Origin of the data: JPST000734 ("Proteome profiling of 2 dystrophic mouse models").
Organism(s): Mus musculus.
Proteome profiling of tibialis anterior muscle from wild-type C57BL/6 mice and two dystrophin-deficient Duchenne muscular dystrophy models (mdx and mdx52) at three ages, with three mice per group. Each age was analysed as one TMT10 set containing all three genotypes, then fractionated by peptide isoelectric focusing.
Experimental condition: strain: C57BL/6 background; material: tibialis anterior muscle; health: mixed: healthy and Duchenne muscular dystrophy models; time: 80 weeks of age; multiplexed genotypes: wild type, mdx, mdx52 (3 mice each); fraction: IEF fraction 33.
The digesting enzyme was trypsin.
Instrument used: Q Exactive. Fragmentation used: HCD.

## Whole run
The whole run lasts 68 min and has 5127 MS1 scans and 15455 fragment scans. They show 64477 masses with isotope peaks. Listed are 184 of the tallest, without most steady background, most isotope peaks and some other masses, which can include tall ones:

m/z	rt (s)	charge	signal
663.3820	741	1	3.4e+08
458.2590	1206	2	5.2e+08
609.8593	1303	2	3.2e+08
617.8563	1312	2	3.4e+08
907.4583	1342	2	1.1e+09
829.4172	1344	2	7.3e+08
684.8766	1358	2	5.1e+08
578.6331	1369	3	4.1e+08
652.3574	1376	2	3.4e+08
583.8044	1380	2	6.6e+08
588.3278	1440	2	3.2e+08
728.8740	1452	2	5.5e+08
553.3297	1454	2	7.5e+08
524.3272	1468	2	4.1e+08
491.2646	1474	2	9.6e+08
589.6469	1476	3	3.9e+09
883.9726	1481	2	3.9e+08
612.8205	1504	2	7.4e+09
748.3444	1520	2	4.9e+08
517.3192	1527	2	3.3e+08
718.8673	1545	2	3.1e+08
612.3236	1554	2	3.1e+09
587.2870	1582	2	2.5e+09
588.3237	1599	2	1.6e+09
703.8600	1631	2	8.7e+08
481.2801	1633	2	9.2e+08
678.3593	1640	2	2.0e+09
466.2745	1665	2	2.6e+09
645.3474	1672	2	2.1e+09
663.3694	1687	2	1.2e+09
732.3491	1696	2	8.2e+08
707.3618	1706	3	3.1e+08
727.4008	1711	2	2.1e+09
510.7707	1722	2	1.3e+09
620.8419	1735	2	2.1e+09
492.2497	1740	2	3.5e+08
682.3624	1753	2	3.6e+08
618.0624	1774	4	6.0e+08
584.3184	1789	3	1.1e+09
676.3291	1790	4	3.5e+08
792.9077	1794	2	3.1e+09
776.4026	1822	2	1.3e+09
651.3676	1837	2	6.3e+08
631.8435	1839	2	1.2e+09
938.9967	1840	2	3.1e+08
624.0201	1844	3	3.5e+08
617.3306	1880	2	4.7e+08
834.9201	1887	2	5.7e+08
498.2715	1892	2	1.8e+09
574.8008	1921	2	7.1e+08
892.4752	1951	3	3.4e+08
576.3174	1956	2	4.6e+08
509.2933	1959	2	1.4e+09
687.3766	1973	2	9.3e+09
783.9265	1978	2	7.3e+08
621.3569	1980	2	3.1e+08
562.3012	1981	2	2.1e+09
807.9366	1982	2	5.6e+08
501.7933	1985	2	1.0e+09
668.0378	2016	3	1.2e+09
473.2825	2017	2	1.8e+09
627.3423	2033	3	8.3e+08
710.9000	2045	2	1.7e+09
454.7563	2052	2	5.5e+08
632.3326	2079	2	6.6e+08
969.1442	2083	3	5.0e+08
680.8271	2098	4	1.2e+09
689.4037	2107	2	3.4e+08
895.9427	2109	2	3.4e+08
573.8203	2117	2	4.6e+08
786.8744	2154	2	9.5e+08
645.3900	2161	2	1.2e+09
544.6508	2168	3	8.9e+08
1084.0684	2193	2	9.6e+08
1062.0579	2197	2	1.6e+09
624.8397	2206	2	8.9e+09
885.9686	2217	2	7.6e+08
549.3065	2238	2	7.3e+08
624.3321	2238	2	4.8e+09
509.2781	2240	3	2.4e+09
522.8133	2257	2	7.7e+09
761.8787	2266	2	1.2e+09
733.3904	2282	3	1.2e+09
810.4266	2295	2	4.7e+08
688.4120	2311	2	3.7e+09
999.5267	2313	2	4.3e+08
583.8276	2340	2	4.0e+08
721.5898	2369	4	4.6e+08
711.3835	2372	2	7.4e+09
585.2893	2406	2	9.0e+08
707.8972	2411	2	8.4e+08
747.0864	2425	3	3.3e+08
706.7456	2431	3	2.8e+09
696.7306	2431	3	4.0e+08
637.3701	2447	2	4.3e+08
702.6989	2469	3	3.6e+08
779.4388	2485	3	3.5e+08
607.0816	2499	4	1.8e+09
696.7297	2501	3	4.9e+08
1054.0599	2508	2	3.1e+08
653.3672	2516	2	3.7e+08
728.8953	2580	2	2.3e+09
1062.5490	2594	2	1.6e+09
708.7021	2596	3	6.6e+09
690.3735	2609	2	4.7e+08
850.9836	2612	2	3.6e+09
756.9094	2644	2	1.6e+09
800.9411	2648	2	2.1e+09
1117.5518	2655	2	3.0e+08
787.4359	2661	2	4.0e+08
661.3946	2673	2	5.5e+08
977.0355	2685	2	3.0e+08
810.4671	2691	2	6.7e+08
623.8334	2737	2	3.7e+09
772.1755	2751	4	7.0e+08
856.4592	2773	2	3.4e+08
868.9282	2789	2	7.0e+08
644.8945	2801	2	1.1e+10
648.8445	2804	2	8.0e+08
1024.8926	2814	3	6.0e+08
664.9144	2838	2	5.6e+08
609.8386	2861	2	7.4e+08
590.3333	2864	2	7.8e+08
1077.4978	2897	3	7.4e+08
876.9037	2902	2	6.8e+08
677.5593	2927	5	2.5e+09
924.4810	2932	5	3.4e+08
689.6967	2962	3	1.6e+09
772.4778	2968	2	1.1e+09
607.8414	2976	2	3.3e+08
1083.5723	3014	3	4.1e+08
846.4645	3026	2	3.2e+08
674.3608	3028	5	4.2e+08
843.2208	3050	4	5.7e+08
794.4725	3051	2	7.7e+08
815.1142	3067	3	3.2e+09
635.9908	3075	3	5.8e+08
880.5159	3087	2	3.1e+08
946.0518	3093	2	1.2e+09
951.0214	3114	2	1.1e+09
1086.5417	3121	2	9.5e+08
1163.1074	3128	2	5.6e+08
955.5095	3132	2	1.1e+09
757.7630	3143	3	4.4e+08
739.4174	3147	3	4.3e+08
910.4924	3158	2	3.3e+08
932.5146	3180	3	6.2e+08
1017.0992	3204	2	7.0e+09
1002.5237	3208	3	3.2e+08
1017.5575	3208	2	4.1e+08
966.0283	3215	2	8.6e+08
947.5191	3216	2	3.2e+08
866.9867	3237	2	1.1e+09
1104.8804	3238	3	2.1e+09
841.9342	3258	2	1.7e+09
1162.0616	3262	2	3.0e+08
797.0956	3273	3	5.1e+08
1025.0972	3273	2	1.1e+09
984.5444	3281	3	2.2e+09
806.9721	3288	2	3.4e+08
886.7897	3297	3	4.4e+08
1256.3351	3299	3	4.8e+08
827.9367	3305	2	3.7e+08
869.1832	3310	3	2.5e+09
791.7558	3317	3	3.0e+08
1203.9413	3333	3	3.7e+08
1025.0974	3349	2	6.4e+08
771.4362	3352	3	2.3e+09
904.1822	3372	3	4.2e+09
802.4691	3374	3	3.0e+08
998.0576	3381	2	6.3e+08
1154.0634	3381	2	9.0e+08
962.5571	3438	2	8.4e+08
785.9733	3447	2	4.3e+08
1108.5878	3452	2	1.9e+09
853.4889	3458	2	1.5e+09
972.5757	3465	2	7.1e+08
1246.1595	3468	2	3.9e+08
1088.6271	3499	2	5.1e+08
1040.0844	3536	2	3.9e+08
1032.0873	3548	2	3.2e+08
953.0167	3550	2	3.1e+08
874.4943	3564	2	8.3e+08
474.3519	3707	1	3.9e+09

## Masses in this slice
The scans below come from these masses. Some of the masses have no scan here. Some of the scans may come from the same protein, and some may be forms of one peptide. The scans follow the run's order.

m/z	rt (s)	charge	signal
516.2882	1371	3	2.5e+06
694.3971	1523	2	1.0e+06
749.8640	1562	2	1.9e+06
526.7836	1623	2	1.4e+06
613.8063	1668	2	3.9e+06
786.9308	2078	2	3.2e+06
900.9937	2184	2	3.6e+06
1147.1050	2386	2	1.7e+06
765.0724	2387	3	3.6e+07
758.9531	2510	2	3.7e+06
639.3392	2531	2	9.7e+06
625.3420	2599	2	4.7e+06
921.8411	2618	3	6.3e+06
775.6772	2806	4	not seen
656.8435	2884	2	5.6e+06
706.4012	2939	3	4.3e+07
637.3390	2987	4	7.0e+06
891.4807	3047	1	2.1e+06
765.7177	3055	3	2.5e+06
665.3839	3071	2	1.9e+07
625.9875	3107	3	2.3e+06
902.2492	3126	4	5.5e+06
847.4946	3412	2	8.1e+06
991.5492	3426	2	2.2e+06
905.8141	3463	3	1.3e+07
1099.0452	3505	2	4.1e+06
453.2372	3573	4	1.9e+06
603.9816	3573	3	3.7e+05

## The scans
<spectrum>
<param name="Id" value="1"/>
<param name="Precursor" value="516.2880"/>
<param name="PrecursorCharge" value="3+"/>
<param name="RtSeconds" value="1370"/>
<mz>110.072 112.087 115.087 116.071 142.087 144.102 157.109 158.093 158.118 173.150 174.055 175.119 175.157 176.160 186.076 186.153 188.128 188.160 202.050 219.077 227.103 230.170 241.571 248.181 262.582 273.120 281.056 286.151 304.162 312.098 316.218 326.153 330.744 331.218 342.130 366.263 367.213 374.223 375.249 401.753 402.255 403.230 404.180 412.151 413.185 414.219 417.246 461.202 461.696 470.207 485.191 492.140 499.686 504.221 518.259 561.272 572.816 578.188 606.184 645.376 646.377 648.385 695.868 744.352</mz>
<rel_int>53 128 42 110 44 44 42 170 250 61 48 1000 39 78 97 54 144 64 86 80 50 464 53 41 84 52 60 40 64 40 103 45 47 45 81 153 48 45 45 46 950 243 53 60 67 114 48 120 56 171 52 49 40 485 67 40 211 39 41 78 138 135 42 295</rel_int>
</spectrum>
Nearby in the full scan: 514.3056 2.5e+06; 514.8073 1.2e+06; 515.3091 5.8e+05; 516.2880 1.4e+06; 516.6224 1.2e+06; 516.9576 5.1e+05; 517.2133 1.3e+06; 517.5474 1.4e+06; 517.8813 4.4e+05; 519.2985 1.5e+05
Marked peaks: 112.087 = immonium R-NH3; 157.109 = y1-H2O; 158.093 = y1-NH3; 175.119 = y1; 230.170 = cleaved tag; 273.120 = y2-NH3; 331.218 = b1; 342.130 = internal-DPE; 402.255 = b3++; 403.230 = y3; 518.259 = y4; 572.816 = b6++; 744.352 = y6
Proposed peptides: {"(tmt)-TK(tmt)DPEDLDR": "95%"}

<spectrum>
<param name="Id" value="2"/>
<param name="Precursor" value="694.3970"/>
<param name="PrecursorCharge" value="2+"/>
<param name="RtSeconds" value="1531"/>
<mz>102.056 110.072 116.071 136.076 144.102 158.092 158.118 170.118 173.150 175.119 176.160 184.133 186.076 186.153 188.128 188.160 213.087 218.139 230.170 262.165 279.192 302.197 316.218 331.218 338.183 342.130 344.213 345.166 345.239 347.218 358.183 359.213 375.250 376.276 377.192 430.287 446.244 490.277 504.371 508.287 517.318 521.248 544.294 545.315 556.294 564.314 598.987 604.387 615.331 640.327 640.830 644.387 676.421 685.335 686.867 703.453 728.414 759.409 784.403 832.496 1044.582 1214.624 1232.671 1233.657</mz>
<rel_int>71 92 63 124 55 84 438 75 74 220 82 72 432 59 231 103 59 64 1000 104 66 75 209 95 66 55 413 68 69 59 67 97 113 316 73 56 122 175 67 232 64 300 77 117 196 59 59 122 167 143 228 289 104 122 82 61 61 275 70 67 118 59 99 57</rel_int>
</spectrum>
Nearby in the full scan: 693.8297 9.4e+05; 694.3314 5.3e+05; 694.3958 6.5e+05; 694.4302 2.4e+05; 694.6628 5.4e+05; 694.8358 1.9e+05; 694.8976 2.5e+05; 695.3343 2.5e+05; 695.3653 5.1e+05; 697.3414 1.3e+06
Marked peaks: 102.056 = immonium E; 230.170 = cleaved tag; 316.218 = a1; 344.213 = b1; 376.276 = y1; 556.294 = b3; 604.387 = y2; 685.335 = b4; 703.453 = y3; 784.403 = b5; 832.496 = y4; 1044.582 = y6
Proposed peptides: {"(tmt)-NPDEVK(succ)K(tmt)": "90%"}

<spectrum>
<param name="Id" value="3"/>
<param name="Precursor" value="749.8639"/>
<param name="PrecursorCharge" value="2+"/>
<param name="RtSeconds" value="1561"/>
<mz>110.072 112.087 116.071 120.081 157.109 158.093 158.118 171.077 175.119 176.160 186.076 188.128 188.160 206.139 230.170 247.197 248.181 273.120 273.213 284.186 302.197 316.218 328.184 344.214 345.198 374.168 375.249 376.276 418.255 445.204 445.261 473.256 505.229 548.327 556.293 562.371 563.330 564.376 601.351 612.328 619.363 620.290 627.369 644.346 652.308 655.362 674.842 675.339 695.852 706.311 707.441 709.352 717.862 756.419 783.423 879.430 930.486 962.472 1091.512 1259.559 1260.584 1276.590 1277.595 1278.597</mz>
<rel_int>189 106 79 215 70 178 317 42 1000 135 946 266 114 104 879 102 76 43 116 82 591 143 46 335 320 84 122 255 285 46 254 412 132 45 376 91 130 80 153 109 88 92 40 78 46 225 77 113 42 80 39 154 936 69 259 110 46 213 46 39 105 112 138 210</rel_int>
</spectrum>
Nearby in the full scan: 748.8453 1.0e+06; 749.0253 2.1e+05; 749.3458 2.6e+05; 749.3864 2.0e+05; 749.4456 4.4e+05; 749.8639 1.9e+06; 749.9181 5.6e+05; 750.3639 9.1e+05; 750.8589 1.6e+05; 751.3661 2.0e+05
Marked peaks: 112.087 = immonium R-NH3; 120.081 = immonium F; 157.109 = y1-H2O; 158.093 = y1-NH3; 175.119 = y1; 230.170 = cleaved tag; 273.120 = y2-NH3; 316.218 = a1; 344.214 = b1; 374.168 = y3-NH3; 445.261 = a2; 473.256 = b2; 505.229 = y4; 556.293 = b3-CH4SO; 620.290 = b3; 652.308 = y5; 655.362 = b4-CH4SO; 717.862 = parent-CH4SO++; 783.423 = b5-CH4SO; 879.430 = y7; 930.486 = b6-CH4SO; 962.472 = y8-CH4SO; 1091.512 = b7-NH3
Proposed peptides: {"(tmt)-NEM(ox)VQFNTDR": "99%"}

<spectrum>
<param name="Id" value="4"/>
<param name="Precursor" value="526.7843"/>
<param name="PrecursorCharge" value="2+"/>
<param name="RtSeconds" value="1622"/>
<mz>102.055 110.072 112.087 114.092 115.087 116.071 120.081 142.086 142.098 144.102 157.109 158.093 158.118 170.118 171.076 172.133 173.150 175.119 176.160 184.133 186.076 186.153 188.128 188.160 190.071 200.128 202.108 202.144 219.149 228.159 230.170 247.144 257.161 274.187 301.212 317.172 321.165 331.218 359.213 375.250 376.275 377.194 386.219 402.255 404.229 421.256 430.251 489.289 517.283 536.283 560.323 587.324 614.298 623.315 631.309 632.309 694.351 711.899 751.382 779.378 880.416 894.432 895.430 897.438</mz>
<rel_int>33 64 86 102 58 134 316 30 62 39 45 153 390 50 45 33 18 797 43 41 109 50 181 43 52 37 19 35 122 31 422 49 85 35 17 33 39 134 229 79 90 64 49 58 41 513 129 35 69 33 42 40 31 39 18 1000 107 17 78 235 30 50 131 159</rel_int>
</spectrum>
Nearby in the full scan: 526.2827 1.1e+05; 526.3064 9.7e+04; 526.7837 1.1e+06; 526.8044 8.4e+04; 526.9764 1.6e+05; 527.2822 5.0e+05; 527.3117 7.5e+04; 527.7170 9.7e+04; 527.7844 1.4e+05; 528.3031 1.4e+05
Marked peaks: 102.055 = immonium E; 112.087 = immonium R-NH3; 120.081 = immonium F; 157.109 = y1-H2O; 158.093 = y1-NH3; 175.119 = y1; 219.149 = internal-FV-CO; 230.170 = cleaved tag; 247.144 = internal-FV; 257.161 = y2-NH3; 274.187 = y2; 331.218 = a1; 359.213 = b1; 402.255 = a2; 404.229 = y3-NH3; 421.256 = y3; 430.251 = b2; 489.289 = a3; 517.283 = b3; 536.283 = y4; 614.298 = b4-H2O; 623.315 = y5; 632.309 = b4; 694.351 = y6; 751.382 = a5; 779.378 = b5
Proposed peptides: {"(tmt)-EASDFVR": "99%"}

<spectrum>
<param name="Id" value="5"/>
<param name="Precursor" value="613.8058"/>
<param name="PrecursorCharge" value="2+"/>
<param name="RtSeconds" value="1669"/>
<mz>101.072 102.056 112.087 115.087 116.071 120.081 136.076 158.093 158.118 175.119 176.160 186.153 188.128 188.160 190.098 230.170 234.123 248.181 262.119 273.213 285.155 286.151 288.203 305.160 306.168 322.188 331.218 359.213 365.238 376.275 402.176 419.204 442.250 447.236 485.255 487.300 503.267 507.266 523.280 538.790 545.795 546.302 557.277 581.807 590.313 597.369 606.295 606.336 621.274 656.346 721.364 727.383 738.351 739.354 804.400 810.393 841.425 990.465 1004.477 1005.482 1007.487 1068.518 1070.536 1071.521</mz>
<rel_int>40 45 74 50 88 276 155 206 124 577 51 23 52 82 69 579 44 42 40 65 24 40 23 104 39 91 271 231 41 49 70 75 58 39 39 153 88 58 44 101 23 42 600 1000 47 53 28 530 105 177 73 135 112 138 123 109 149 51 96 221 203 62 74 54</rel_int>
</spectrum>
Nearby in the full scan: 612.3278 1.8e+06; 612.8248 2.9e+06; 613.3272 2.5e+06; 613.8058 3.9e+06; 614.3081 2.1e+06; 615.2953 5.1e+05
Marked peaks: 102.056 = immonium E; 112.087 = immonium R-NH3; 120.081 = immonium F; 158.093 = y1-NH3; 175.119 = y1; 230.170 = cleaved tag; 285.155 = internal-VAN; 305.160 = y2-NH3; 322.188 = y2; 331.218 = a1; 359.213 = b1; 419.204 = y3-NH3; 442.250 = b2-CH4SO; 507.266 = y4; 557.277 = b3-CH4SO; 581.807 = parent-CH4SO++; 606.336 = y5; 621.274 = b3; 656.346 = b4-CH4SO; 721.364 = y6; 727.383 = b5-CH4SO; 804.400 = y7-CH4SO; 841.425 = b6-CH4SO
Proposed peptides: {"(tmt)-EM(ox)DVANFR": "99%"}

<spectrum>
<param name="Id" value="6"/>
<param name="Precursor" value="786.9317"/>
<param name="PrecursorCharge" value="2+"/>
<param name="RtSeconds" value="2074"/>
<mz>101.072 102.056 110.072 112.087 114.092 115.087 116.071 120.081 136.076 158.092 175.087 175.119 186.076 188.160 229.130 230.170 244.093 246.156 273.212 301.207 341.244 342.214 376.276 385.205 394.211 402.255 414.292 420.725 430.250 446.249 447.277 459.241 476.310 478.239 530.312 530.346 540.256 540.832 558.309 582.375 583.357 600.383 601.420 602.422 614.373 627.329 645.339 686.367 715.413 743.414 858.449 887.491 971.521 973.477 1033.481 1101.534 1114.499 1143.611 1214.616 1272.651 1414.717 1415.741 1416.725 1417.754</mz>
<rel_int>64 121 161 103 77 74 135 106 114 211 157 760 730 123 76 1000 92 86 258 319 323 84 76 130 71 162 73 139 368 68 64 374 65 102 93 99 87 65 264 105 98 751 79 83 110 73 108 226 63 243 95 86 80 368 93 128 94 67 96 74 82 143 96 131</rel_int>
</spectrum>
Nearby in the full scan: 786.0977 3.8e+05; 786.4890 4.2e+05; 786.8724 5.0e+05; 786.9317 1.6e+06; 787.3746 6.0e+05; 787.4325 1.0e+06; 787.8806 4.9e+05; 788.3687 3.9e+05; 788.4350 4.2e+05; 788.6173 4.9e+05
Marked peaks: 101.072 = immonium Q; 102.056 = immonium E; 112.087 = immonium R-NH3; 158.092 = y1-NH3; 175.119 = y1; 229.130 = y2-NH3; 230.170 = cleaved tag; 244.093 = internal-DQ; 246.156 = y2; 273.212 = a1; 301.207 = b1; 342.214 = y3-NH3; 402.255 = a2; 430.250 = b2; 530.312 = a3; 558.309 = b3; 583.357 = y5-NH3; 600.383 = y5; 686.367 = b4; 715.413 = y6; 858.449 = b6; 887.491 = y8; 973.477 = b7; 1101.534 = b8; 1143.611 = y10; 1214.616 = b9; 1272.651 = y11
Proposed peptides: {"(tmt)-AEQQTADQLLAR": "99%"}

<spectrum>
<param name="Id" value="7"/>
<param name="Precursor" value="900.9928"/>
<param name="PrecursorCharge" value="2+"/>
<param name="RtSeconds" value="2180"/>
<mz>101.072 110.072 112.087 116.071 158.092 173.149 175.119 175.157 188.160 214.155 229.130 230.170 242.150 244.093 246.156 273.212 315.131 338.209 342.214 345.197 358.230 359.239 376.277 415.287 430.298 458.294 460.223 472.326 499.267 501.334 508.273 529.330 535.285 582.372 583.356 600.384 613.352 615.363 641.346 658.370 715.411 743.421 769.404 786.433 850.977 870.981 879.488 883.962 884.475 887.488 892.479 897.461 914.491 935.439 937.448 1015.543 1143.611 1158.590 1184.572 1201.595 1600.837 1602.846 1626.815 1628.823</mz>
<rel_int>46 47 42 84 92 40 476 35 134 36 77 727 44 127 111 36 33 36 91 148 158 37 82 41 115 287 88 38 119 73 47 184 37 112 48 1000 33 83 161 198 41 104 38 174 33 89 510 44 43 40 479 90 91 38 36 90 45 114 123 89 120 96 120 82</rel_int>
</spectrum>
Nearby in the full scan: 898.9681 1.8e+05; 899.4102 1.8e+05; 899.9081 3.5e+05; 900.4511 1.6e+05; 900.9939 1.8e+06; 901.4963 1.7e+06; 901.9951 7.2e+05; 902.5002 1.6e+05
Compared with scan 6, this peptide measures about 228.12 Da heavier. Shared peaks include scan 6's y1, y2, y5, y6, y8 and y10. Moved by the same mass: that scan's b2 to 658.370 (b3 here), b3 to 786.433 (b4 here), b4 to 914.491 (b5 here), b7 to 1201.595 (b8 here).
Marked peaks: 101.072 = immonium Q; 112.087 = immonium R-NH3; 158.092 = y1-NH3; 175.119 = y1; 214.155 = internal-QL-CO; 229.130 = y2-NH3; 230.170 = cleaved tag; 242.150 = internal-QL; 244.093 = internal-DQ; 246.156 = y2; 315.131 = internal-ADQ; 342.214 = y3-NH3; 359.239 = y3; 472.326 = y4; 499.267 = b6-H2O++; 508.273 = b6++; 583.356 = y5-NH3; 600.384 = y5; 641.346 = b3-NH3; 658.370 = b3; 715.411 = y6; 769.404 = b4-NH3; 786.433 = b4; 887.488 = y8; 892.479 = parent-NH3++; 897.461 = b5-NH3; 914.491 = b5; 1015.543 = b6; 1143.611 = y10; 1184.572 = b8-NH3; 1201.595 = b8
Proposed peptides: {"(tmt)-K(succ)AEQQTADQLLAR": "90%"}

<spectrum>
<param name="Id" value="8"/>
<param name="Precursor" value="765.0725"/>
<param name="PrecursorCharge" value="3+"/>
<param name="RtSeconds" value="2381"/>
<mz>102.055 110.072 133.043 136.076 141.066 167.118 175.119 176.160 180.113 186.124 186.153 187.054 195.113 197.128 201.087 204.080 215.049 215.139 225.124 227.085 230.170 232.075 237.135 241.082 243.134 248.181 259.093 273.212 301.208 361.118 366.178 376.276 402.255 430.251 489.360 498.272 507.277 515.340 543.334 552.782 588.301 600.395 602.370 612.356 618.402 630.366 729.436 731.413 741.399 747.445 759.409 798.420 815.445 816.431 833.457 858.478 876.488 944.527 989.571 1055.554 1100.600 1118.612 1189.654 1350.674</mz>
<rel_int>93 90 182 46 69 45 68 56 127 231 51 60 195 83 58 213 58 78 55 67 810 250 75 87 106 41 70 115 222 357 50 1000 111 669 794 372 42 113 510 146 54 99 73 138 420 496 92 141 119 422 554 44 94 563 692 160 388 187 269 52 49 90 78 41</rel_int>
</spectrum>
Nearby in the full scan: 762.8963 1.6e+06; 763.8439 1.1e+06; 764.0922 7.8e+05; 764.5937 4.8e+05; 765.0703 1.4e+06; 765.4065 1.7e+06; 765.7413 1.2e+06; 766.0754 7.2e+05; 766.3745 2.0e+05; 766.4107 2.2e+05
Marked peaks: 102.055 = immonium E; 133.043 = immonium C(cam); 201.087 = b2; 230.170 = cleaved tag; 361.118 = internal-C(cam)AE; 376.276 = y1; 489.360 = y2; 552.782 = b8++; 588.301 = b9++; 600.395 = y3-H2O; 618.402 = y3; 729.436 = y4-H2O; 747.445 = y4; 858.478 = y5-H2O; 876.488 = y5; 944.527 = b7; 989.571 = y6; 1100.600 = y7-H2O; 1118.612 = y7; 1189.654 = y8
Proposed peptides: {"AELSEGK(tmt)C(cam)AELEEELK(tmt)": "99%"}

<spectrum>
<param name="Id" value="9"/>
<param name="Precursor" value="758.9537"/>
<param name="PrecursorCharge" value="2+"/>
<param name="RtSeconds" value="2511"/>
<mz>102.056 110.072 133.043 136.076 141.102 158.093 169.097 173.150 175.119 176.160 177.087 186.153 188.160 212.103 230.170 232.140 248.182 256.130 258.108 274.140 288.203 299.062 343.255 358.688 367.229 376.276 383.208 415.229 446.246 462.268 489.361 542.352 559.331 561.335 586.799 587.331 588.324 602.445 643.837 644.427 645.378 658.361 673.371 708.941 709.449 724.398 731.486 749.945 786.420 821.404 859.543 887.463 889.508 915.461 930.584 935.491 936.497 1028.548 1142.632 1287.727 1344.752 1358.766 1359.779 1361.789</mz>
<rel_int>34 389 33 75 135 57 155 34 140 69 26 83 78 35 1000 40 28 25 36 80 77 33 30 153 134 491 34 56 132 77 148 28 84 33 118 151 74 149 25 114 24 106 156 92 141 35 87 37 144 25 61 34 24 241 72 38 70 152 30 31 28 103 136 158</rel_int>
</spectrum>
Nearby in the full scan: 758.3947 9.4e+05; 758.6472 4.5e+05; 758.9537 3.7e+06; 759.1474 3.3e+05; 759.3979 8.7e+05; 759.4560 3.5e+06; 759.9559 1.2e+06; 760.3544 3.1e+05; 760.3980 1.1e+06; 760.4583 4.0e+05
Marked peaks: 102.056 = immonium E; 230.170 = cleaved tag; 376.276 = y1; 489.361 = y2; 559.331 = a2; 602.445 = y3; 658.361 = b3; 731.486 = y4; 749.945 = parent-H2O++; 786.420 = b4; 859.543 = y5; 887.463 = a5; 915.461 = b5; 930.584 = y6; 1028.548 = b6
Proposed peptides: {"(tmt)-EK(succ)AQELLK(tmt)": "90%"}

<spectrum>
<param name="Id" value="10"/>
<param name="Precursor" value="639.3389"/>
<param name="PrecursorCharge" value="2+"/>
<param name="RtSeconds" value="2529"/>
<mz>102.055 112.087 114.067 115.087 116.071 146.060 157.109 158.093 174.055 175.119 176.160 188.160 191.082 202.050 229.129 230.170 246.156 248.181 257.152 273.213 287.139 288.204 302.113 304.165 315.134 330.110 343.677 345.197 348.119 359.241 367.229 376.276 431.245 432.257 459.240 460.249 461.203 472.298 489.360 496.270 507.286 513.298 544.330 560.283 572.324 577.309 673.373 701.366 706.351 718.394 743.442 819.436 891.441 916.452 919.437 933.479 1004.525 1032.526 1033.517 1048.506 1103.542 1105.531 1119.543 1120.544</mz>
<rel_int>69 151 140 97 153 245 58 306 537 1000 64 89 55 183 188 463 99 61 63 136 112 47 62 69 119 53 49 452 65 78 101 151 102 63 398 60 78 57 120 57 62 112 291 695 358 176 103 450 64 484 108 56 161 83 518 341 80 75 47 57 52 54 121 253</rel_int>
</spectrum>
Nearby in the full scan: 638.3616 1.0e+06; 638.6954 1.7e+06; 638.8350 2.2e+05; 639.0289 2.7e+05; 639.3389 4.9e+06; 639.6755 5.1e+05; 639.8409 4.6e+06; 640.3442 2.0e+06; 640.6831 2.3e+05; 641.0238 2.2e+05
Marked peaks: 102.055 = immonium E; 112.087 = immonium R-NH3; 157.109 = y1-H2O; 158.093 = y1-NH3; 175.119 = y1; 229.129 = y2-NH3; 230.170 = cleaved tag; 246.156 = y2; 330.110 = internal-EW(diox)-H2O; 345.197 = b1; 348.119 = internal-EW(diox); 359.241 = y3; 431.245 = a2; 459.240 = b2; 461.203 = internal-LEW(diox); 544.330 = a3; 560.283 = y4-NH3; 572.324 = b3; 577.309 = y4; 673.373 = a4; 701.366 = b4; 706.351 = y5; 819.436 = y6; 891.441 = a5; 916.452 = y7-NH3; 919.437 = b5; 933.479 = y7; 1004.525 = a6; 1032.526 = b6
Proposed peptides: {"(tmt)-DNLEW(diox)LAR": "90%"}

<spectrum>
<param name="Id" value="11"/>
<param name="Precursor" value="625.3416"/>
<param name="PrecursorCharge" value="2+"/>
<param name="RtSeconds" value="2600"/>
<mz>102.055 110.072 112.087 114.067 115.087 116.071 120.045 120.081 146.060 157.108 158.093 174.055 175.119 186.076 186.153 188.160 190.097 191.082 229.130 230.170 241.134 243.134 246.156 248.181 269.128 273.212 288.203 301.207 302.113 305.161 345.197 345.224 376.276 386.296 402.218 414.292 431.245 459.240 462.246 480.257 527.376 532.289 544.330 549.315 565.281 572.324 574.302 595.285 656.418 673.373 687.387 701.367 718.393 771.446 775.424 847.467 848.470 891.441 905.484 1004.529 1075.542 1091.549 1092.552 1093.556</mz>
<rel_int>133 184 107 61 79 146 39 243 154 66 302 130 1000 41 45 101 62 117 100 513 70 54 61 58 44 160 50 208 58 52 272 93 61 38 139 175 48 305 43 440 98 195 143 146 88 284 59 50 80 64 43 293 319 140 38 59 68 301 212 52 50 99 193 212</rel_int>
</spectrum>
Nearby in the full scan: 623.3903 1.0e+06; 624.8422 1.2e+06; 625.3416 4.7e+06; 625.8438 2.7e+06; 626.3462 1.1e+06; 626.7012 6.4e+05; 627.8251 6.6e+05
Relative to scan 10, this peptide measures about 27.99 Da lighter. Shared peaks include that scan's b1, b2, b3, b4, y1 and y2. Moved by the same mass: scan 10's b5 to 891.441, b6 to 1004.529, y4 to 549.315, y7 to 905.484.
Marked peaks: 102.055 = immonium E; 112.087 = immonium R-NH3; 157.108 = y1-H2O; 158.093 = y1-NH3; 175.119 = y1; 229.130 = y2-NH3; 230.170 = cleaved tag; 243.134 = internal-LE; 246.156 = y2; 345.197 = b1; 431.245 = a2; 459.240 = b2; 532.289 = y4-NH3; 544.330 = a3; 549.315 = y4; 572.324 = b3; 673.373 = a4; 701.367 = b4; 891.441 = b5; 905.484 = y7; 1004.529 = b6
Proposed peptides: {"(tmt)-DNLEW(kyn)LAR": "90%"}

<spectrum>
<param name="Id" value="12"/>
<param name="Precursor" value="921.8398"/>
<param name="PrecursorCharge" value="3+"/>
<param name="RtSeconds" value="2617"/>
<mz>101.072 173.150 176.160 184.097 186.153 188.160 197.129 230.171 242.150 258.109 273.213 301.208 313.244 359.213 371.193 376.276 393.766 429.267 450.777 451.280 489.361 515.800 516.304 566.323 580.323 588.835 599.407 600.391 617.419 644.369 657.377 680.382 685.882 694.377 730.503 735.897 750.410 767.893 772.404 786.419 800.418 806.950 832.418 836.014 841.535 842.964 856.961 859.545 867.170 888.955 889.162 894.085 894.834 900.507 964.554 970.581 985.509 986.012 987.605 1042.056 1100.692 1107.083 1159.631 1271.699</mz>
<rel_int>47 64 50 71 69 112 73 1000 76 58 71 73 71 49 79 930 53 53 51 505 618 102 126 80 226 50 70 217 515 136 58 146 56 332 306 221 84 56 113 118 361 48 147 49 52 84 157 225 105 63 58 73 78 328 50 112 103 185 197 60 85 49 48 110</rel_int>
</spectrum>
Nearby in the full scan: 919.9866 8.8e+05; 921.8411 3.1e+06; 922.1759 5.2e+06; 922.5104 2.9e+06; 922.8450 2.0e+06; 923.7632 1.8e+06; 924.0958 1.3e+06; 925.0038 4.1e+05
Marked peaks: 101.072 = immonium Q; 230.171 = cleaved tag; 242.150 = internal-IQ; 258.109 = internal-QE; 273.213 = a1; 301.208 = b1; 371.193 = internal-EIQ; 376.276 = y1; 393.766 = b3++; 429.267 = b2; 451.280 = b4++; 489.361 = y2; 515.800 = b5++; 516.304 = b5++ isotope; 580.323 = b6++; 599.407 = y3-H2O; 600.391 = y3-NH3; 617.419 = y3; 694.377 = b7++; 730.503 = y4; 767.893 = b8++; 832.418 = b9++; 841.535 = y5-H2O; 859.545 = y5; 888.955 = b10++; 900.507 = parent-CH4SO+++; 970.581 = y6-NH3; 987.605 = y6; 1100.692 = y7; 1159.631 = b6
Proposed peptides: {"(tmt)-AQK(tmt)DEEK(succ)M(ox)EIQEIQLK(tmt)": "90%"}

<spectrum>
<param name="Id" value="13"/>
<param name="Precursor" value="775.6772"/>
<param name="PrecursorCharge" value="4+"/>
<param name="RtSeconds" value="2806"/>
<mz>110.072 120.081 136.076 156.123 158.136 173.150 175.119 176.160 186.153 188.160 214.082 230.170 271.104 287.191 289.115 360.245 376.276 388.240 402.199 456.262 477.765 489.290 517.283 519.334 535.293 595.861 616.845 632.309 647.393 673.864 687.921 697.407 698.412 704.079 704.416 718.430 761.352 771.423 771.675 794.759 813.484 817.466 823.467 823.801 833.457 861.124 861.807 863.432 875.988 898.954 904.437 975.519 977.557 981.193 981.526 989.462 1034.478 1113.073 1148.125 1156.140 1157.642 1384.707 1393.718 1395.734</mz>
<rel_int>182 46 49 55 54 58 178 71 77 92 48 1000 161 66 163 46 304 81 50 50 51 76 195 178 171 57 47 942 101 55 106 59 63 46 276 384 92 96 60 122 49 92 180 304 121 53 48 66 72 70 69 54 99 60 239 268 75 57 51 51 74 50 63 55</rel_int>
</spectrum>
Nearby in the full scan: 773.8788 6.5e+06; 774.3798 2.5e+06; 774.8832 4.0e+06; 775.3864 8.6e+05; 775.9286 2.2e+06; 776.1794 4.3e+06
Marked peaks: 136.076 = immonium Y; 230.170 = cleaved tag; 287.191 = b1; 360.245 = a2; 376.276 = y1; 388.240 = b2; 489.290 = a3; 517.283 = b3; 519.334 = y2; 595.861 = y6++; 632.309 = b4; 647.393 = y3; 673.864 = b8++; 687.921 = y8++; 704.416 = y12+++; 718.430 = y4; 761.352 = b5; 771.423 = parent-NH3++++; 771.675 = parent-NH3++++ isotope; 794.759 = b15+++; 823.467 = y15+++; 823.801 = y15+++ isotope; 833.457 = y5; 861.124 = b17+++; 861.807 = y16+++; 863.432 = b11++; 898.954 = b12++; 989.462 = b7
Proposed peptides: {"(tmt)-GTEDELDK(tmt)YSEALK(tmt)DAQE(me)K(tmt)": "90%"}

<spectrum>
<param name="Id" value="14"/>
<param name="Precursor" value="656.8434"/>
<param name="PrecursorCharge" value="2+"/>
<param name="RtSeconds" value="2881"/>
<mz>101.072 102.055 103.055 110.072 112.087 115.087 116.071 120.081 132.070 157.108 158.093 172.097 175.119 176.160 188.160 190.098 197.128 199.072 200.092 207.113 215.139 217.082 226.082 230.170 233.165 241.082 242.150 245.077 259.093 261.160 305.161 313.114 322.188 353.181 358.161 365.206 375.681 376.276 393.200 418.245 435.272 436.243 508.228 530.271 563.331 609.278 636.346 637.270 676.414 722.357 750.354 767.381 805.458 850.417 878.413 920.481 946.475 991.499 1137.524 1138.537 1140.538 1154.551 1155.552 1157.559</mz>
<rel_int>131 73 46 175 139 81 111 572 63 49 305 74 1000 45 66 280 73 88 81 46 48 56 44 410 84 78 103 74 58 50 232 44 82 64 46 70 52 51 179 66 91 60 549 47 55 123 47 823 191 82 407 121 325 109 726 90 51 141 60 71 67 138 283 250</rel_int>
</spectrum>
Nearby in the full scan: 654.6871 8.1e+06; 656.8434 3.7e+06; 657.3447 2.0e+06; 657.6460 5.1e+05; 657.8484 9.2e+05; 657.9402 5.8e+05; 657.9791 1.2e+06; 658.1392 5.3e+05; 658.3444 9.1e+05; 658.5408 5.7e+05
Marked peaks: 101.072 = immonium Q; 102.055 = immonium E; 112.087 = immonium R-NH3; 120.081 = immonium F; 157.108 = y1-H2O; 158.093 = y1-NH3; 175.119 = y1; 217.082 = internal-DE-CO; 230.170 = cleaved tag; 233.165 = internal-LF-CO; 242.150 = internal-LQ; 245.077 = internal-DE; 261.160 = internal-LF; 305.161 = y2-NH3; 322.188 = y2; 358.161 = internal-DEL; 365.206 = a1; 393.200 = b1; 418.245 = y3-NH3; 435.272 = y3; 508.228 = b2; 563.331 = y4; 609.278 = a3; 637.270 = b3; 676.414 = y5; 722.357 = a4; 750.354 = b4; 805.458 = y6; 850.417 = a5; 878.413 = b5; 920.481 = y7; 991.499 = b6
Proposed peptides: {"(tmt)-M(diox)DELQLFR": "90%"}

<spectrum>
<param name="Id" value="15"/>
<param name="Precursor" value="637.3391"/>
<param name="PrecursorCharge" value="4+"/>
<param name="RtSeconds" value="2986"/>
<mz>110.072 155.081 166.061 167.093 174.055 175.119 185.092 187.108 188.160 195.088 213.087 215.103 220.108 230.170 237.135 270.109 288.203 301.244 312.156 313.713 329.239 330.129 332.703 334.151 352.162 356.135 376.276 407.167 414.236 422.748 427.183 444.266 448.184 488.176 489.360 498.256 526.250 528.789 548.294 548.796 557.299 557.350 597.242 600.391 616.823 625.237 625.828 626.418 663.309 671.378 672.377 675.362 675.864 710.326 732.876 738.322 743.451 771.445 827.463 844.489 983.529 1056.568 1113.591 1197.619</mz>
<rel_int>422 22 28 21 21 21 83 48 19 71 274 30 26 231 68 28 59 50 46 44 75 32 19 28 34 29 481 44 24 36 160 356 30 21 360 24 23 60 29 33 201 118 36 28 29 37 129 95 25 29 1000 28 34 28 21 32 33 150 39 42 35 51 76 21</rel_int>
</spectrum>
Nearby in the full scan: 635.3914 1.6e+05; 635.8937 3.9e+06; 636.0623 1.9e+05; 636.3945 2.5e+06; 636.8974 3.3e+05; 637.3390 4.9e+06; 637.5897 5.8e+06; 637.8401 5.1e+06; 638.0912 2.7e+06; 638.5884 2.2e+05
Marked peaks: 110.072 = immonium H; 155.081 = internal-GP; 167.093 = internal-HG-CO; 185.092 = internal-PD-CO; 187.108 = internal-DV-CO; 195.088 = internal-HG; 213.087 = internal-PD; 215.103 = internal-DV; 230.170 = cleaved tag; 237.135 = internal-VH; 270.109 = internal-GPD; 301.244 = a1; 312.156 = internal-DVP; 313.713 = y3++; 329.239 = b1; 330.129 = internal-DVD; 352.162 = internal-DVH; 356.135 = internal-W(diox)H; 376.276 = y1; 407.167 = internal-HGPD; 414.236 = y4-NH3++; 422.748 = y4++; 427.183 = internal-DVPD; 444.266 = b2; 488.176 = internal-GPDW(diox); 489.360 = y2; 498.256 = y15++++; 526.250 = internal-PDVDV; 528.789 = y6++; 548.294 = y7-H2O++; 548.796 = y7-H2O++ isotope; 557.299 = y7++; 557.350 = b3; 616.823 = y8-H2O++; 625.828 = y8++; 626.418 = y3; 663.309 = internal-PDVDVH; 672.377 = b4; 675.362 = y9++; 675.864 = y9++ isotope; 732.876 = y10++; 743.451 = a5; 771.445 = b5; 827.463 = y4-NH3; 844.489 = y4; 983.529 = b7; 1056.568 = y6; 1113.591 = y7; 1197.619 = b9
Proposed peptides: {"(tmt)-VDIDVPDVDVHGPDW(diox)HLK(tmt)": "90%"}

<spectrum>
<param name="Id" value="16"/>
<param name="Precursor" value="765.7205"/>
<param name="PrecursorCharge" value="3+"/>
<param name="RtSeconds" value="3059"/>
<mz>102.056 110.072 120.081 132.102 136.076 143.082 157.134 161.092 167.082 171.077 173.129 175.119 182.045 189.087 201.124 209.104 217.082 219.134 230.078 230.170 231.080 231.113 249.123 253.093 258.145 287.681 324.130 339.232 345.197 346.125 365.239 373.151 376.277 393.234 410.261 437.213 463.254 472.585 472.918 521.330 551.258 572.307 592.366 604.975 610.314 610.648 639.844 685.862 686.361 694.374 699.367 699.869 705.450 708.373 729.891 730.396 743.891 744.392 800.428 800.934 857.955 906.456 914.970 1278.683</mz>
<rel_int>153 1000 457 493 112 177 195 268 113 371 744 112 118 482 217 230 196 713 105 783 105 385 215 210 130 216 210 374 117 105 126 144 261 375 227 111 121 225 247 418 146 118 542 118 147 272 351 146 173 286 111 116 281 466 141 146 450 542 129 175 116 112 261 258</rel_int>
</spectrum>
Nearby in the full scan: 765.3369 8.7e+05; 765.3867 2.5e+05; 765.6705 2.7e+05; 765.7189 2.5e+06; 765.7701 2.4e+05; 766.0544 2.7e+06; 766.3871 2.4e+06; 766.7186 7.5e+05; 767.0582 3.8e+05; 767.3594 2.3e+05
Marked peaks: 102.056 = immonium E; 110.072 = immonium H; 132.102 = y1; 136.076 = immonium Y; 201.124 = y2-H2O; 219.134 = y2; 230.170 = cleaved tag; 287.681 = b3-H2O++; 324.130 = internal-DHA; 346.125 = internal-SEE; 437.213 = internal-LDHA; 521.330 = b2; 592.366 = b3; 639.844 = b9++; 699.367 = b10-H2O++; 699.869 = b10-H2O++ isotope; 705.450 = b4; 708.373 = b10++; 743.891 = b11++; 744.392 = b11++ isotope; 800.428 = b12++; 800.934 = b12++ isotope; 906.456 = b14-NH3++; 914.970 = b14++; 1278.683 = b9
Proposed peptides: {"YK(tmt)AISEELDHALNDM(ox)TSI": "99%"}

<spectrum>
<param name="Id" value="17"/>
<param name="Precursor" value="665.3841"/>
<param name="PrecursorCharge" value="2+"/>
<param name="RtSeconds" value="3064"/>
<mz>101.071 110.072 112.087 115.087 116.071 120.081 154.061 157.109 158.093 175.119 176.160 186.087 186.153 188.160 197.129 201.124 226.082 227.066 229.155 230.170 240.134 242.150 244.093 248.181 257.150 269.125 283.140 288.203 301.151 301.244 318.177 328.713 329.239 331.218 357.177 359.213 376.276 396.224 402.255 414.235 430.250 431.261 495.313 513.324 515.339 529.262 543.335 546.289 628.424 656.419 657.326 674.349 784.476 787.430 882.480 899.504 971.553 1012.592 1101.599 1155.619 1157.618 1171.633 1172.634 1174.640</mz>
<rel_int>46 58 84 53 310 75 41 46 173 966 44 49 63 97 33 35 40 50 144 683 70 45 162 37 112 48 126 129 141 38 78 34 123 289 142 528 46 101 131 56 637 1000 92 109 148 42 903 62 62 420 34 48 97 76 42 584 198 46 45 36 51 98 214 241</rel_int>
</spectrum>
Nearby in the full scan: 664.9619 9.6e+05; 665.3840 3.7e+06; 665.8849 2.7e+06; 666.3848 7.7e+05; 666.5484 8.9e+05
Marked peaks: 101.071 = immonium Q; 112.087 = immonium R-NH3; 157.109 = y1-H2O; 158.093 = y1-NH3; 175.119 = y1; 229.155 = internal-LE(me)-CO; 230.170 = cleaved tag; 242.150 = internal-IQ; 244.093 = internal-QD; 257.150 = internal-LE(me); 301.151 = y2-NH3; 318.177 = y2; 331.218 = a1; 357.177 = internal-IQD; 359.213 = b1; 402.255 = a2; 414.235 = y3-NH3; 430.250 = b2; 431.261 = y3; 515.339 = a3; 529.262 = y4-NH3; 543.335 = b3; 546.289 = y4; 628.424 = a4; 656.419 = b4; 657.326 = y5-NH3; 674.349 = y5; 784.476 = b5; 787.430 = y6; 882.480 = b6-NH3; 899.504 = b6; 971.553 = y8; 1012.592 = b7
Proposed peptides: {"(tmt)-EALIQDLE(me)R": "90%"}

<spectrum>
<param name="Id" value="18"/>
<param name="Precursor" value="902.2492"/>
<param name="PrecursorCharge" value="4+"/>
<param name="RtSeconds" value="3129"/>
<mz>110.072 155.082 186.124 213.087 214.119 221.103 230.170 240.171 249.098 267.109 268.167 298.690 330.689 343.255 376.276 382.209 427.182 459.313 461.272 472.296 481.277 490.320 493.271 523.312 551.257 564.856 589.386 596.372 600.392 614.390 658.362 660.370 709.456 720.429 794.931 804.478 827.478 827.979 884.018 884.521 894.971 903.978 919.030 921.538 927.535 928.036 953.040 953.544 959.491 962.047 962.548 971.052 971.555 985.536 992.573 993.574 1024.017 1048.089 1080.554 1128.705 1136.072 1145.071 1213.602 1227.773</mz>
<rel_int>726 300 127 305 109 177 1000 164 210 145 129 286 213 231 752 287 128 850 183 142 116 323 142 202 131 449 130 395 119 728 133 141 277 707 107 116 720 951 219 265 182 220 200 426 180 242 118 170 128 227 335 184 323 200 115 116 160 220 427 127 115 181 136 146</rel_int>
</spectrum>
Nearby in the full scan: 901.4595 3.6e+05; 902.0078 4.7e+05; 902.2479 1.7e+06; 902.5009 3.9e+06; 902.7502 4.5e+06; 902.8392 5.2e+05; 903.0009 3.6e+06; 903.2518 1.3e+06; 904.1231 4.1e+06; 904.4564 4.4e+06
Marked peaks: 110.072 = immonium H; 155.082 = internal-PG; 186.124 = internal-NV-CO; 213.087 = internal-PD; 214.119 = internal-NV; 230.170 = cleaved tag; 268.167 = internal-PGI; 298.690 = y3-CH4SO++; 330.689 = y3++; 343.255 = b1; 376.276 = y1; 382.209 = internal-PGIN; 427.182 = internal-PDVD; 459.313 = y2-CH4SO; 461.272 = y6-CH4SO++; 472.296 = b2; 481.277 = internal-PGINV; 493.271 = y6++; 523.312 = y2; 564.856 = b6++; 596.372 = y3-CH4SO; 600.392 = internal-EIK(tmt); 614.390 = b7++; 658.362 = b4; 660.370 = y3; 709.456 = y4-CH4SO; 720.429 = b9++; 827.478 = b11++; 827.979 = b11++ isotope; 884.018 = b12++; 884.521 = b12++ isotope; 919.030 = b13-NH3++; 921.538 = y6-CH4SO; 927.535 = b13++; 928.036 = b13++ isotope; 962.047 = b14-H2O++; 962.548 = b14-NH3++; 971.052 = b14++; 971.555 = b14++ isotope; 985.536 = y6; 992.573 = y7-CH4SO; 993.574 = y7-CH4SO isotope; 1048.089 = b16++; 1128.705 = b6; 1227.773 = b7
Proposed peptides: {"(tmt)-LEGEIK(tmt)VPDVDISSPGINVEAPDIHM(ox)K(tmt)": "99%"}

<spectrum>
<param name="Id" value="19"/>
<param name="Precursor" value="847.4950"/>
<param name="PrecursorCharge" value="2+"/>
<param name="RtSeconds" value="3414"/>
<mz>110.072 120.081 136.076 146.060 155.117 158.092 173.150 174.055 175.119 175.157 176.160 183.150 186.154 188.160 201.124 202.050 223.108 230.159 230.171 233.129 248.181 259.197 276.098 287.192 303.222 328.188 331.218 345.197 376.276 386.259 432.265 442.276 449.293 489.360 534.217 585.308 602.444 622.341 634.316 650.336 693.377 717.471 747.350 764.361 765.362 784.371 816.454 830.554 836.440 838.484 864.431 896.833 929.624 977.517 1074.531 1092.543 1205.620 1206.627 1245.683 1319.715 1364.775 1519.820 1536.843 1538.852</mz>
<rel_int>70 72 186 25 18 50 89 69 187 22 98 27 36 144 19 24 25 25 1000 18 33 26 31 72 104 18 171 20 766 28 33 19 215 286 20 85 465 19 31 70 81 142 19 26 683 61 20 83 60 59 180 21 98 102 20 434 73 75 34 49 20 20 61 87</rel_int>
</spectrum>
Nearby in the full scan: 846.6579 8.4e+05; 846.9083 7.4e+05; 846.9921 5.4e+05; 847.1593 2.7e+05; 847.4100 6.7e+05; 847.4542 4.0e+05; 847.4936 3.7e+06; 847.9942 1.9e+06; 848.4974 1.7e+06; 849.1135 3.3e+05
Marked peaks: 230.171 = cleaved tag; 303.222 = a1; 328.188 = internal-DVI; 331.218 = b1; 376.276 = y1; 432.265 = b2; 489.360 = y2; 534.217 = internal-TW(diox)DV; 602.444 = y3; 622.341 = a3; 650.336 = b3; 717.471 = y4; 747.350 = b4-H2O; 765.362 = b4; 830.554 = y5; 836.440 = a5; 838.484 = parent-H2O++; 864.431 = b5; 929.624 = y6; 977.517 = b6; 1074.531 = b7-H2O; 1092.543 = b7; 1205.620 = b8; 1206.627 = b8 isotope; 1245.683 = y8-NH3
Proposed peptides: {"(tmt)-TTW(diox)DVIDIIK(tmt)": "90%"}

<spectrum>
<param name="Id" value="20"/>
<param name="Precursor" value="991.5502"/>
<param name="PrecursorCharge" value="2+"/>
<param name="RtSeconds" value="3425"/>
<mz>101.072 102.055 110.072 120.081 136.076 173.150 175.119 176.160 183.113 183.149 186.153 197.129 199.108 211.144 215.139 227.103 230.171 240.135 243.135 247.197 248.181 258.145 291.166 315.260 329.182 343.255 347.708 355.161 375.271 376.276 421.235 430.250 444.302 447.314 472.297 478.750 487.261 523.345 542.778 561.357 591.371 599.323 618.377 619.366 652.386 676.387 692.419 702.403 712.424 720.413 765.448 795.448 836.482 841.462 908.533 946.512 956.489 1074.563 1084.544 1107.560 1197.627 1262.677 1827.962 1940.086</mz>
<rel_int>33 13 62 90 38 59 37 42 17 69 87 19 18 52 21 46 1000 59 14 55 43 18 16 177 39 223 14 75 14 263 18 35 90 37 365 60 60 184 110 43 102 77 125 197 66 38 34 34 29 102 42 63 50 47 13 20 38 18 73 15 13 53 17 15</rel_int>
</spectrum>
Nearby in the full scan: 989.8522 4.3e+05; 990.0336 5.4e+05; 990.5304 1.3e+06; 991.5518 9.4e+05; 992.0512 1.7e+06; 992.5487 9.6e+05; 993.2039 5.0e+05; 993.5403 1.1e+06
Marked peaks: 101.072 = immonium Q; 102.055 = immonium E; 120.081 = immonium F; 199.108 = internal-TP; 227.103 = internal-PE; 230.171 = cleaved tag; 315.260 = a1; 343.255 = b1; 355.161 = internal-PEQ; 376.276 = y1; 444.302 = a2; 472.297 = b2; 523.345 = y2; 591.371 = a3; 619.366 = b3; 652.386 = y3; 692.419 = a4; 702.403 = b4-H2O; 720.413 = b4; 795.448 = y4; 908.533 = y5; 946.512 = b6; 1074.563 = b7; 1262.677 = y8
Proposed peptides: {"(tmt)-IEFTPEQIE(me)EFK(tmt)": "90%"}

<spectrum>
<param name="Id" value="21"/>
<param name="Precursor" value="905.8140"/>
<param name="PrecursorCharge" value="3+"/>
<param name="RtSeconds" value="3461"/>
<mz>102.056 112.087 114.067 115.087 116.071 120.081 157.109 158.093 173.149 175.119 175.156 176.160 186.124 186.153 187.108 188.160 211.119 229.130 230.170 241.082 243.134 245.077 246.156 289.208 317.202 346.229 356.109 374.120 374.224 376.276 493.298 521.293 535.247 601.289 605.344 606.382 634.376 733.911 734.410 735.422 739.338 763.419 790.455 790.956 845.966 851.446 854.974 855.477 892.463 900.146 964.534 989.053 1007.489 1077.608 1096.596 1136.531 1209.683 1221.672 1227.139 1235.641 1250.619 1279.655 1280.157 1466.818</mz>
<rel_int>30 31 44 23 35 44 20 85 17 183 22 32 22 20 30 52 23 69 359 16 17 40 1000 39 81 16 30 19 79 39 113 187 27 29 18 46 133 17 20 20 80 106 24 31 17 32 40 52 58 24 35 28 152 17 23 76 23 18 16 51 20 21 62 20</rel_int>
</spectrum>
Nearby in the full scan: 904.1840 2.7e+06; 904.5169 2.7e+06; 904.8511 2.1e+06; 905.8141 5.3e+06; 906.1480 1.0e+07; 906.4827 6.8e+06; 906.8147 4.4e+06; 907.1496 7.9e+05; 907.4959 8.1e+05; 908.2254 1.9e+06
Marked peaks: 102.056 = immonium E; 112.087 = immonium R-NH3; 120.081 = immonium F; 157.109 = y1-H2O; 158.093 = y1-NH3; 175.119 = y1; 229.130 = y2-NH3; 230.170 = cleaved tag; 243.134 = internal-IE; 245.077 = internal-ED; 246.156 = y2; 289.208 = a1; 317.202 = b1; 346.229 = a2; 356.109 = internal-EED-H2O; 374.120 = internal-EED; 374.224 = b2; 493.298 = a3; 521.293 = b3; 535.247 = y5; 605.344 = y9++; 606.382 = a4; 634.376 = b4; 733.911 = y12++; 734.410 = y12++ isotope; 735.422 = a5; 739.338 = y7; 763.419 = b5; 790.455 = y13++; 790.956 = y13++ isotope; 845.966 = y14-H2O++; 854.974 = y14++; 855.477 = y14++ isotope; 892.463 = b6; 900.146 = parent-NH3+++; 989.053 = b14++; 1007.489 = b7; 1096.596 = y8; 1136.531 = b8; 1209.683 = y9; 1227.139 = b19-NH3++; 1235.641 = b19++; 1466.818 = y12
Proposed peptides: {"(tmt)-SGFIEEDELGSILK(tmt)GFSSDAR": "99%"}

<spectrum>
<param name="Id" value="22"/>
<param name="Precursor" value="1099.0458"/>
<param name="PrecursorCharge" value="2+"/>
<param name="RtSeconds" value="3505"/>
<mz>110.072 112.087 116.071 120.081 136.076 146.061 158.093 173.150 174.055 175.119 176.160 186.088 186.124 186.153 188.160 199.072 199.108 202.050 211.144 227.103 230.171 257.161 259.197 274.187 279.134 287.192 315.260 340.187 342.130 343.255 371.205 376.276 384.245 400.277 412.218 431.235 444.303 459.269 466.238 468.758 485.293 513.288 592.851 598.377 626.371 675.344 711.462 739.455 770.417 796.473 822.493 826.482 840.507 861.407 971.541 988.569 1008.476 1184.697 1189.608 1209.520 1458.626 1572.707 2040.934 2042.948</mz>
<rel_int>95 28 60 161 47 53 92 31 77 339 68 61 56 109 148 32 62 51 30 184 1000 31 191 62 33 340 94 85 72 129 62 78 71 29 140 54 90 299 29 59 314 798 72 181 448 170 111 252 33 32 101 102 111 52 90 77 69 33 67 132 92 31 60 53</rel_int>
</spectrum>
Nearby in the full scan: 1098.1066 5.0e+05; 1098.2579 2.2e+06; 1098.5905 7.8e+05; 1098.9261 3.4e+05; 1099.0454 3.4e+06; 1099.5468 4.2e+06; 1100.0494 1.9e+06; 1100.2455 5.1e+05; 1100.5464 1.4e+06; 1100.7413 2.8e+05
Marked peaks: 112.087 = immonium R-NH3; 120.081 = immonium F; 158.093 = y1-NH3; 175.119 = y1; 186.088 = internal-AN; 199.108 = internal-PE-CO; 227.103 = internal-PE; 230.171 = cleaved tag; 257.161 = y2-NH3; 259.197 = a1; 274.187 = y2; 287.192 = b1; 340.187 = internal-PEL; 371.205 = y3-NH3; 384.245 = b2; 459.269 = y4; 485.293 = a3; 513.288 = b3; 598.377 = a4; 626.371 = b4; 675.344 = y6; 711.462 = a5; 739.455 = b5; 822.493 = b6-H2O; 840.507 = b6; 861.407 = y8; 971.541 = b7; 1008.476 = y9; 1189.608 = b8; 1209.520 = y10-NH3; 1458.626 = y12
Proposed peptides: {"(tmt)-GPELLTMW(diox)FGESEANVR": "90%"}

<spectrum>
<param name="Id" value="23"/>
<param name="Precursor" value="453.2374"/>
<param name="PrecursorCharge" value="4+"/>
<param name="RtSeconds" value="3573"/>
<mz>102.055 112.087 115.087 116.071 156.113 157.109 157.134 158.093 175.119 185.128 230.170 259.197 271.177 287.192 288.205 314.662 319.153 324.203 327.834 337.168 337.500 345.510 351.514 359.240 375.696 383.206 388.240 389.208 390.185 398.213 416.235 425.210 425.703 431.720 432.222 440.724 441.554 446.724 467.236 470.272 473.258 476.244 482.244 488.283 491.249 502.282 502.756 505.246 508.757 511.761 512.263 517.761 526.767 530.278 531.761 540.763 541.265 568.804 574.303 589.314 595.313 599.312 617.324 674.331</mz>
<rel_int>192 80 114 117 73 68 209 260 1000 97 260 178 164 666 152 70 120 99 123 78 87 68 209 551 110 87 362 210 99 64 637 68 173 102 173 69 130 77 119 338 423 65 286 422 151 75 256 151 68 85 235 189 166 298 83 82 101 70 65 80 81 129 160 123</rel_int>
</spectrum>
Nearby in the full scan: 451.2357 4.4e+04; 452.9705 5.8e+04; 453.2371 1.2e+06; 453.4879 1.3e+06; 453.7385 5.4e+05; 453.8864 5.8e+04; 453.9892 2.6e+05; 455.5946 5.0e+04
Marked peaks: 102.055 = immonium E; 112.087 = immonium R-NH3; 157.109 = y1-H2O; 157.134 = internal-LA-CO; 158.093 = y1-NH3; 175.119 = y1; 185.128 = internal-LA; 230.170 = cleaved tag; 259.197 = a1; 271.177 = y2-NH3; 287.192 = b1; 288.205 = y2; 359.240 = y3; 388.240 = a2; 416.235 = b2; 470.272 = y4-H2O; 473.258 = b3; 488.283 = y4; 502.282 = a4; 512.263 = y9++; 530.278 = b4; 568.804 = y10++; 674.331 = b6
Proposed peptides: {"(tmt)-GEGGSGLLAAIEEAIR plus a calcium ion in place of two protons (+37.947 Da), site not determined": "90%"}

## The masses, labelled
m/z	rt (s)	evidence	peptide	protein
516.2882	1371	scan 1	(tmt)-TK(tmt)DPEDLDR	Nexn
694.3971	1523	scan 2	(tmt)-NPDEVK(succ)K(tmt)	Pvalb
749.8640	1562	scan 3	(tmt)-NEM(ox)VQFNTDR	Myot
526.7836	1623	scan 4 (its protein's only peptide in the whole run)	(tmt)-EASDFVR	Slc25a36 (rests on one peptide)
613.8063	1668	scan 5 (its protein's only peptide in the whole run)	(tmt)-EM(ox)DVANFR	Pald1 (rests on one peptide)
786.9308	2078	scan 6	(tmt)-AEQQTADQLLAR	Lamc1
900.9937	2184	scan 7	(tmt)-K(succ)AEQQTADQLLAR	Lamc1
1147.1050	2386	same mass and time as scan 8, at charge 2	AELSEGK(tmt)C(cam)AELEEELK(tmt)	Tpm1
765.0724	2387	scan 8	AELSEGK(tmt)C(cam)AELEEELK(tmt)	Tpm1
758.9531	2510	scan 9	(tmt)-EK(succ)AQELLK(tmt)	Ryr1
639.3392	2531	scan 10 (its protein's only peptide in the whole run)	(tmt)-DNLEW(diox)LAR	Psmd1 (rests on one peptide)
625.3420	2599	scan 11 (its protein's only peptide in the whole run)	(tmt)-DNLEW(kyn)LAR	Psmd1 (rests on one peptide)
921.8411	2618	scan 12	(tmt)-AQK(tmt)DEEK(succ)M(ox)EIQEIQLK(tmt)	Tpm1
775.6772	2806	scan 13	(tmt)-GTEDELDK(tmt)YSEALK(tmt)DAQE(me)K(tmt)	Tpm1 (or a close relative)
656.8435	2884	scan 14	(tmt)-M(diox)DELQLFR	Vcp
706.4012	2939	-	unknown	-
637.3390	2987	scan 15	(tmt)-VDIDVPDVDVHGPDW(diox)HLK(tmt)	Ahnak
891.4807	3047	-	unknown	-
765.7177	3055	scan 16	YK(tmt)AISEELDHALNDM(ox)TSI	Tpm1
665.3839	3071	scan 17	(tmt)-EALIQDLE(me)R	Myot
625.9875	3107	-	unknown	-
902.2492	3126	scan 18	(tmt)-LEGEIK(tmt)VPDVDISSPGINVEAPDIHM(ox)K(tmt)	Ahnak
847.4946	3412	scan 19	(tmt)-TTW(diox)DVIDIIK(tmt)	Pcnt
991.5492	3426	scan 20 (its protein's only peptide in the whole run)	(tmt)-IEFTPEQIE(me)EFK(tmt)	Myl3 (rests on one peptide)
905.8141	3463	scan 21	(tmt)-SGFIEEDELGSILK(tmt)GFSSDAR	Pvalb
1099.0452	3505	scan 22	(tmt)-GPELLTMW(diox)FGESEANVR	Vcp
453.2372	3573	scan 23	(tmt)-GEGGSGLLAAIEEAIR with a calcium ion in place of two protons (+37.947 Da); the site is not settled	Ryr1
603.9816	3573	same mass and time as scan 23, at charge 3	(tmt)-GEGGSGLLAAIEEAIR plus a calcium ion in place of two protons (+37.947 Da), site not determined	Ryr1

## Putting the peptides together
- Scans 2 and 21: 2 peptides of Parvalbumin alpha (Pvalb, P32848). These scans cover residues 40-46 and 56-76 of its 110 residues.
- Scans 3 and 17: 2 peptides of Myotilin (Myot, Q9JIF9). These scans cover residues 154-162 and 384-393 of its 496 residues.
- Scans 6 and 7: 2 peptides of Laminin subunit gamma-1 (Lamc1, P02468). These scans cover residues 1327-1339 of its 1607 residues.
- Scans 8, 12, 13 and 16: 4 peptides of Tropomyosin alpha-1 chain (Tpm1, P58771). These scans cover residues 52-70, 134-149, 183-198 and 267-284 of its 284 residues. 1 of the peptides could also come from a close relative.
- Scans 9 and 23: 2 peptides of Ryanodine receptor 1 (Ryr1, E9PZQ0). These scans cover residues 2371-2386 and 2922-2929 of its 5035 residues.
- Scans 14 and 22: 2 peptides of Transitional endoplasmic reticulum ATPase (Vcp, Q01853). These scans cover residues 46-53 and 544-560 of its 806 residues.
- Scans 15 and 18: 2 peptides of AHNAK nucleoprotein (Ahnak, E9Q616). These scans cover residues 2606-2623 and 4893-4919 of its 5656 residues.